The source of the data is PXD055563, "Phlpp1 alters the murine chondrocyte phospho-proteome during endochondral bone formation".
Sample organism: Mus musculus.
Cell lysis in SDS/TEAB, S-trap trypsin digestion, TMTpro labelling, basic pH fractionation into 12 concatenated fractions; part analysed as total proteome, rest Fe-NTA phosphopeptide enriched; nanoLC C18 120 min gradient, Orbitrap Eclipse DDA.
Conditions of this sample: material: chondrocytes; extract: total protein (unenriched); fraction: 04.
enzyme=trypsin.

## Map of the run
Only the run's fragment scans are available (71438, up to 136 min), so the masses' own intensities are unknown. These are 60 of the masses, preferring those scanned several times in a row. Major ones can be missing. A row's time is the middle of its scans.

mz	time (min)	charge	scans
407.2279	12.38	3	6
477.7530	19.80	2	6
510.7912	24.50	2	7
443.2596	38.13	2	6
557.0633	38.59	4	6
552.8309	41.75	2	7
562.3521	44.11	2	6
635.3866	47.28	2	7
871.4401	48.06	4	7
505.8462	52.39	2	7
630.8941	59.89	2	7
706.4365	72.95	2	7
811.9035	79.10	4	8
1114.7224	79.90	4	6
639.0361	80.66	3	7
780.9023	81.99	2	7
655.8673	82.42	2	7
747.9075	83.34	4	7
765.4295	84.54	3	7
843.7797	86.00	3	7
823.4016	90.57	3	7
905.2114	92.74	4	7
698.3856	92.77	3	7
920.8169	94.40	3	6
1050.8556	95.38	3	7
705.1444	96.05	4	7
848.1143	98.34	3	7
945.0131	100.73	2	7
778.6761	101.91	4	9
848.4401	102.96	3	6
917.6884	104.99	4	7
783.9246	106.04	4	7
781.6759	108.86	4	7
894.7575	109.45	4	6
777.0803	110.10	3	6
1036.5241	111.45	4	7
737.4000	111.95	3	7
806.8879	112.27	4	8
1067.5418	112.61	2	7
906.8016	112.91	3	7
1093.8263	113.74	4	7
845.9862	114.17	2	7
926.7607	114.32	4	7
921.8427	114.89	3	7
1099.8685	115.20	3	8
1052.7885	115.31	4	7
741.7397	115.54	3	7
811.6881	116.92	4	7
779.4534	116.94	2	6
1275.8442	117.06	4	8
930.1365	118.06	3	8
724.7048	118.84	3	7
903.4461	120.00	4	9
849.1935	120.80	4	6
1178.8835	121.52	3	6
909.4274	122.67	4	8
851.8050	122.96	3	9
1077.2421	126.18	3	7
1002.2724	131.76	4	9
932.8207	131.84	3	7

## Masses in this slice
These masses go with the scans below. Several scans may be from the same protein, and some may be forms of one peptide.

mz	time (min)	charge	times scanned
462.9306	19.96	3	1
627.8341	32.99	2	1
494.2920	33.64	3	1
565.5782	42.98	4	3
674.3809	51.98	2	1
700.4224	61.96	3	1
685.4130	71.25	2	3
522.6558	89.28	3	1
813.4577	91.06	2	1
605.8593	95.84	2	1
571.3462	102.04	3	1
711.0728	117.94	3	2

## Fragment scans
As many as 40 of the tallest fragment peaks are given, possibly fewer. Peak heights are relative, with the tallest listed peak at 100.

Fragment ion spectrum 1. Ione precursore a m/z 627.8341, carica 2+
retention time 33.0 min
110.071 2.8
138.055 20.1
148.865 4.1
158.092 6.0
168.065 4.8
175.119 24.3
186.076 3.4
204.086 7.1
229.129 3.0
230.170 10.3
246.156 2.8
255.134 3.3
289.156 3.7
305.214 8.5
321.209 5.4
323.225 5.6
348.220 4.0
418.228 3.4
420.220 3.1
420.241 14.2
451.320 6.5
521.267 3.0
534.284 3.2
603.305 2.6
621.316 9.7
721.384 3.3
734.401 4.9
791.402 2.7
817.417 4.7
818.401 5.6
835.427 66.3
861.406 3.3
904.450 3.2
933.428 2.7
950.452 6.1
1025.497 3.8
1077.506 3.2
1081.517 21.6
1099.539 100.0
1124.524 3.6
Top hit: [TMTpro]-N[Deamidated]NSITSSAR, firm, 99%
Interpreted peaks: 835.427 is y8 | 175.119 is y1 | 420.241 is b1 | 621.316 is b3 | 305.214 is intact tag | 158.092 is y1-NH3 | 818.401 is y8-NH3 | 734.401 is b4 | 817.417 is y8-H2O | 721.384 is y7 | 534.284 is b2 | 420.220 is y4 | 229.129 is y2-NH3 | 521.267 is y5 | 246.156 is y2 | 603.305 is b3-H2O

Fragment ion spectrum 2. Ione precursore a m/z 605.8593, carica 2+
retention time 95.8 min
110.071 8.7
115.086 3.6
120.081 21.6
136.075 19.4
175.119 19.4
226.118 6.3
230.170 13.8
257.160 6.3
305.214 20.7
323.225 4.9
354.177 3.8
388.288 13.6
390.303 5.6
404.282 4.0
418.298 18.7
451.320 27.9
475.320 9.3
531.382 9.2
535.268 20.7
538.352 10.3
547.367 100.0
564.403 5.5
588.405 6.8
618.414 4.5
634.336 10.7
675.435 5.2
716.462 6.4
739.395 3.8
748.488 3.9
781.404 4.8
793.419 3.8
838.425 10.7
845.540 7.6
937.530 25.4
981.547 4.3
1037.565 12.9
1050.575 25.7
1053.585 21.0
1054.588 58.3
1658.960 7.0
Top hit: [TMTpro]-LLSGFDVR, firm, 99%
Interpreted peaks: 937.530 is b6 | 120.081 is imm(F) | 305.214 is intact tag | 175.119 is y1 | 418.298 is b1 | 531.382 is b2 | 257.160 is y2-NH3 | 390.303 is a1 | 675.435 is b4 | 618.414 is b3 | 793.419 is y7

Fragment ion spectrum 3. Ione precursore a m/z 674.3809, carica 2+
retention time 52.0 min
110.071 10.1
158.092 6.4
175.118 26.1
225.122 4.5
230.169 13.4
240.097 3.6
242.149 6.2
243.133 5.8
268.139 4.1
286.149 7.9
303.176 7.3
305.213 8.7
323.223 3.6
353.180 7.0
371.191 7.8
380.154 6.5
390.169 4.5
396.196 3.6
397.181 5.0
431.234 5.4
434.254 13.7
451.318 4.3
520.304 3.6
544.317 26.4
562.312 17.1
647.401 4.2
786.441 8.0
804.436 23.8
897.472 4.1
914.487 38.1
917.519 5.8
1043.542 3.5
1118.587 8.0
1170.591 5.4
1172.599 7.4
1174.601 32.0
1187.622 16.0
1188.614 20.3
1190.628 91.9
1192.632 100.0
Top hit: [TMTpro]-EQLELQQR, firm, 99%
Interpreted peaks: 544.317 is y4 | 175.118 is y1 | 804.436 is b4 | 562.312 is b2 | 434.254 is b1 | 305.213 is intact tag | 786.441 is y6 | 286.149 is y2-NH3 | 371.191 is QLE internal | 303.176 is y2 | 353.180 is QLE-H2O internal | 158.092 is y1-NH3 | 917.519 is b5 | 431.234 is y3 | 647.401 is a3 | 897.472 is y7-NH3

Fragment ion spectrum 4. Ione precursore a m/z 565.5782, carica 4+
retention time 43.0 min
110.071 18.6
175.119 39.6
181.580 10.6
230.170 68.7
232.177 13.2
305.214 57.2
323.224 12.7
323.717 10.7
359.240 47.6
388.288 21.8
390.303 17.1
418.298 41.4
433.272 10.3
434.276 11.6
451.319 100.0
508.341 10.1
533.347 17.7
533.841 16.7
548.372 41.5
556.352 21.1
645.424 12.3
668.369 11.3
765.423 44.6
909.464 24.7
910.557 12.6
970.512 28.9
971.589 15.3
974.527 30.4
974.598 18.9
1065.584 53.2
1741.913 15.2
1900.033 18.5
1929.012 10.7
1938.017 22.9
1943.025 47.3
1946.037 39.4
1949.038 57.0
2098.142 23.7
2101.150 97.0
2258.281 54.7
Top hit: [TMTpro]-K[TMTpro]TPEEGSRPPPDLAR as its M+1 isotope, tentative, 60%
Interpreted peaks: 305.214 is intact tag | 2258.281 is p | 1065.584 is y10 | 359.240 is y3 | 765.423 is y7 | 175.119 is y1 | 1900.033 is b12 | 668.369 is y6

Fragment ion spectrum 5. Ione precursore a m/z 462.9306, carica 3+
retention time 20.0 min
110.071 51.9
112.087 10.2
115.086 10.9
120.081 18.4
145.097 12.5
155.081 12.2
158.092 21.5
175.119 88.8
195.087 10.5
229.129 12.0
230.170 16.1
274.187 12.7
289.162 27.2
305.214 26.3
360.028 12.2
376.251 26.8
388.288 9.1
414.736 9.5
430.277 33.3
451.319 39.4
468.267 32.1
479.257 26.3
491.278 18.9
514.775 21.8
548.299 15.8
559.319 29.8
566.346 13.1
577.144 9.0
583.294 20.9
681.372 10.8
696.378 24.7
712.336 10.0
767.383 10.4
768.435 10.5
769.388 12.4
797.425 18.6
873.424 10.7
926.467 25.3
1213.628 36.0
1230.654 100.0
Top hit: [TMTpro]-RETHEALAR, firm, 99%
Interpreted peaks: 175.119 is y1 | 110.071 is imm(H) | 430.277 is y4 | 559.319 is y5 | 305.214 is intact tag | 479.257 is b5^2+ | 926.467 is y8 | 696.378 is y6 | 514.775 is b6^2+ | 158.092 is y1-NH3 | 797.425 is y7 | 229.129 is y2-NH3 | 112.087 is imm(R-NH3) | 414.736 is b4^2+

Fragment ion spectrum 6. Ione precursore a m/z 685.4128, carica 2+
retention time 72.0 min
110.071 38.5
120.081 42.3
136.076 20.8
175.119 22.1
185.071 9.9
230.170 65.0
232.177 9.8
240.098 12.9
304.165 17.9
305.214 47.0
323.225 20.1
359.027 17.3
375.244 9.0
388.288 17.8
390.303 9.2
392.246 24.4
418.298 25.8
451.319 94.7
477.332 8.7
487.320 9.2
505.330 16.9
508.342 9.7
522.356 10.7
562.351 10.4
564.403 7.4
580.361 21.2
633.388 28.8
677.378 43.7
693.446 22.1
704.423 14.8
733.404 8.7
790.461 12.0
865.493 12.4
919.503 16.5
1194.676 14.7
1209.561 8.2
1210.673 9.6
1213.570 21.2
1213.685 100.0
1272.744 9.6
Top hit: [TMTpro]-SLGDLEK[TMTpro], firm, 99%
Interpreted peaks: 451.319 is y1 | 305.214 is intact tag | 677.378 is b4 | 392.246 is b1 | 693.446 is y3 | 580.361 is y2 | 505.330 is b2 | 919.503 is b6 | 865.493 is y5 | 790.461 is b5 | 562.351 is b3 | 487.320 is b2-H2O | 477.332 is a2

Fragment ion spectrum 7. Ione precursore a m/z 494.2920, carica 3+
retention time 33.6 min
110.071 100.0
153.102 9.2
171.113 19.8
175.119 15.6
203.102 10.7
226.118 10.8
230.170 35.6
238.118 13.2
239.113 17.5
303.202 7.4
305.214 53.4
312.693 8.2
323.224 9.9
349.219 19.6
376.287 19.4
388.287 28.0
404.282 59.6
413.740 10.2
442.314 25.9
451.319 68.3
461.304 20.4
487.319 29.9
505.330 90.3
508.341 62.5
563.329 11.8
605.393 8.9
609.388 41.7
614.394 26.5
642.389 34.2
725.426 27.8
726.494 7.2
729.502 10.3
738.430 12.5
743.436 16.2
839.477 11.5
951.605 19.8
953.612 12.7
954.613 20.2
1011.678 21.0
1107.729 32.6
Top hit: [TMTpro]-VTHTETGK[TMTpro], firm, 99%
Interpreted peaks: 110.071 is imm(H) | 505.330 is b2 | 451.319 is y1 | 508.341 is y2 | 404.282 is b1 | 305.214 is intact tag | 609.388 is y3 | 642.389 is b3 | 487.319 is b2-H2O | 725.426 is b4-H2O | 614.394 is a3 | 376.287 is a1 | 239.113 is TH internal | 743.436 is b4 | 738.430 is y4 | 839.477 is y5 | 312.693 is b3-H2O^2+

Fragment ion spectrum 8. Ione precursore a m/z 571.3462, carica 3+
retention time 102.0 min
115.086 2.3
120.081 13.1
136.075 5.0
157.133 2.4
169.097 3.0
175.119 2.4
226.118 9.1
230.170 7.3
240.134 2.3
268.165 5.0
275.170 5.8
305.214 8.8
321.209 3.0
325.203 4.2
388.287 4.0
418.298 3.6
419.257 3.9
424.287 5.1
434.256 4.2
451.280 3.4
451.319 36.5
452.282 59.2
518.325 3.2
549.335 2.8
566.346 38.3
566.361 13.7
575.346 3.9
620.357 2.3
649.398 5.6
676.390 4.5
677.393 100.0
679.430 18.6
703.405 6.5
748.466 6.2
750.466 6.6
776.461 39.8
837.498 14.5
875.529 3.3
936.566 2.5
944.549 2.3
Top hit: [TMTpro]-FPQVVSALDK[TMTpro], firm, 99%
Interpreted peaks: 677.393 is b3 | 452.282 is b1 | 776.461 is b4 | 566.346 is y2 | 451.319 is y1 | 679.430 is y3 | 837.498 is y5 | 120.081 is imm(F) | 226.118 is PQ internal | 305.214 is intact tag | 750.466 is y4 | 748.466 is a4 | 649.398 is a3 | 424.287 is a1 | 419.257 is y5^2+ | 875.529 is b5 | 518.325 is y7^2+ | 549.335 is b2 | 936.566 is y6 | 944.549 is b6-H2O

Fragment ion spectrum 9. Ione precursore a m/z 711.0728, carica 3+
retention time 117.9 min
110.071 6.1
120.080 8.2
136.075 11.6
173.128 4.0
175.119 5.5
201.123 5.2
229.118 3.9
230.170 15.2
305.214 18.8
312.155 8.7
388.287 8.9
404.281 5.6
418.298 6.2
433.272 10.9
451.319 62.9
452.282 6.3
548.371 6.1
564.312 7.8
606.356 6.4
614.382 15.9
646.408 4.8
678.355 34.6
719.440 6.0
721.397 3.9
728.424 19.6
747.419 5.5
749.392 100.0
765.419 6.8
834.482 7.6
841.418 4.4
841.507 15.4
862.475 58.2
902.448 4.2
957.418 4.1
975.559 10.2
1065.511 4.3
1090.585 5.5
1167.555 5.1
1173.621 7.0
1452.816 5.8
Top hit: [TMTpro]-QMNAIIDTVINYK[TMTpro], firm, 99%
Interpreted peaks: 749.392 is b4 | 451.319 is y1 | 862.475 is b5 | 678.355 is b3 | 728.424 is y3 | 305.214 is intact tag | 614.382 is y2 | 841.507 is y4 | 136.075 is imm(Y) | 433.272 is b1 | 975.559 is b6 | 564.312 is b2 | 834.482 is a5 | 1173.621 is b8-H2O | 1090.585 is b7 | 201.123 is TV internal | 173.128 is TV-CO internal | 229.118 is ID internal | 721.397 is a4

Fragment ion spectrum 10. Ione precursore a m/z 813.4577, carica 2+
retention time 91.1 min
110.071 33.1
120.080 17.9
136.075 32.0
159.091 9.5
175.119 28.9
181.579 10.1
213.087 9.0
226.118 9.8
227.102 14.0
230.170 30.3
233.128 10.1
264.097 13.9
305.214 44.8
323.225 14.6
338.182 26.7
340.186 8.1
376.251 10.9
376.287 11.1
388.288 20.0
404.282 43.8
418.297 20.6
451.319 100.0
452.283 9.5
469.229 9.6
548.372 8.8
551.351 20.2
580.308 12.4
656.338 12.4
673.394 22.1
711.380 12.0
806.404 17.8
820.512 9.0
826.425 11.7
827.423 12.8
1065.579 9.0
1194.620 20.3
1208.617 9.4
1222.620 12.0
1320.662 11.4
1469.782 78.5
Top hit: [TMTpro]-LSTTLPEIEYR, firm, 99%
Interpreted peaks: 305.214 is intact tag | 136.075 is imm(Y) | 175.119 is y1 | 338.182 is y2 | 418.297 is b1 | 806.404 is y6 | 580.308 is y4 | 1208.617 is y10 | 820.512 is b5

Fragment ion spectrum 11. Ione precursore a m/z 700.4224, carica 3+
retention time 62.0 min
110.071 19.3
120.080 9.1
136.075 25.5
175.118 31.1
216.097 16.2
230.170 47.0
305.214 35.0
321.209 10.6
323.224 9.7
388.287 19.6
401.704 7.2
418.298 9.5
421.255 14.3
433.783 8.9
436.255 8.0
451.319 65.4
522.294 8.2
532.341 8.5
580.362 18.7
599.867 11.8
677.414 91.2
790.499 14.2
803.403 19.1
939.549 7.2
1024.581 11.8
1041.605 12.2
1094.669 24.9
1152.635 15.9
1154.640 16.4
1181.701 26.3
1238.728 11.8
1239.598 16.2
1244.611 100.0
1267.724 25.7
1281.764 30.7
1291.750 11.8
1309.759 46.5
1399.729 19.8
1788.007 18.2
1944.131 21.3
Top hit: [TMTpro]-K[TMTpro]EVESQLPEK[TMTpro], firm, 99%
Interpreted peaks: 677.414 is y3 | 451.319 is y1 | 1309.759 is b6 | 305.214 is intact tag | 1281.764 is a6 | 1181.701 is b5 | 1094.669 is b4 | 580.362 is y2 | 790.499 is y4 | 1291.750 is b6-H2O | 433.783 is b2^2+

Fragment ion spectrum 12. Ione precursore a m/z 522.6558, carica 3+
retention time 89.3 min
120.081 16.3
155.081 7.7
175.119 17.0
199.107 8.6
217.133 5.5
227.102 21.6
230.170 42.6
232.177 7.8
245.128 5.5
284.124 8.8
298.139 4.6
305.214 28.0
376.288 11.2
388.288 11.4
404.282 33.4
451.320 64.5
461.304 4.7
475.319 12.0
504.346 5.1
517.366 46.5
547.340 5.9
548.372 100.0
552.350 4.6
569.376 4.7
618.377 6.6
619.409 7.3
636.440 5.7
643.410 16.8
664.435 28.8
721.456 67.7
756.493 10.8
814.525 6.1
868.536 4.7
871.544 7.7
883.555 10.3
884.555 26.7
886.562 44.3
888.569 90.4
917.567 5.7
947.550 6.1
Top hit: [TMTpro]-VLFGPEAPK[TMTpro], firm, 99%
Interpreted peaks: 548.372 is y2 | 721.456 is b4 | 451.320 is y1 | 517.366 is b2 | 404.282 is b1 | 664.435 is b3 | 305.214 is intact tag | 227.102 is PE internal | 120.081 is imm(F) | 376.288 is a1 | 284.124 is GPE internal | 199.107 is PE-CO internal | 155.081 is GP internal | 619.409 is y3 | 947.550 is b6 | 636.440 is a3 | 298.139 is PEA internal

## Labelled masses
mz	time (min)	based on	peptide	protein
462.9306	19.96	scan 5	[TMTpro]-RETHEALAR	Mad1l1
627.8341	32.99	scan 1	[TMTpro]-N[Deamidated]NSITSSAR	Mad1l1
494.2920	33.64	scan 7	[TMTpro]-VTHTETGK[TMTpro]	Smarca2
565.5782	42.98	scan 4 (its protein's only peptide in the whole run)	[TMTpro]-K[TMTpro]TPEEGSRPPPDLAR as its M+1 isotope (uncertain)	Rpap1, if the peptide is right (rests on one peptide)
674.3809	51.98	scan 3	[TMTpro]-EQLELQQR	Mad1l1
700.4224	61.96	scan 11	[TMTpro]-K[TMTpro]EVESQLPEK[TMTpro]	Smarca2
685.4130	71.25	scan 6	[TMTpro]-SLGDLEK[TMTpro]	Smarca2 (or a close relative)
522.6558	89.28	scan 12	[TMTpro]-VLFGPEAPK[TMTpro]	Smarca2
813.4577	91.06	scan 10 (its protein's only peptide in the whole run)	[TMTpro]-LSTTLPEIEYR	Maco1 (rests on one peptide)
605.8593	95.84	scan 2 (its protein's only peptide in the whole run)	[TMTpro]-LLSGFDVR	Rpap1 (rests on one peptide)
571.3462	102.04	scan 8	[TMTpro]-FPQVVSALDK[TMTpro]	Ephb4
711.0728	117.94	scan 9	[TMTpro]-QMNAIIDTVINYK[TMTpro]	Smarca2

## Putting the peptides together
- Scans 1, 3 and 5: 3 peptides of Mitotic spindle assembly checkpoint protein MAD1 (Mad1l1, Q9WTX8). These scans cover residues 192-199, 352-360 and 387-395 of its 717 residues.
- Scans 6, 7, 9, 11 and 12: 5 peptides of SWI/SNF-related matrix-associated actin-dependent regulator of chromatin subfamily A member 2 (Smarca2, Q6DIC0). These scans cover residues 602-618, 957-966, 1391-1403 and 1450-1456 of its 1577 residues. 1 of the peptides could also come from a close relative.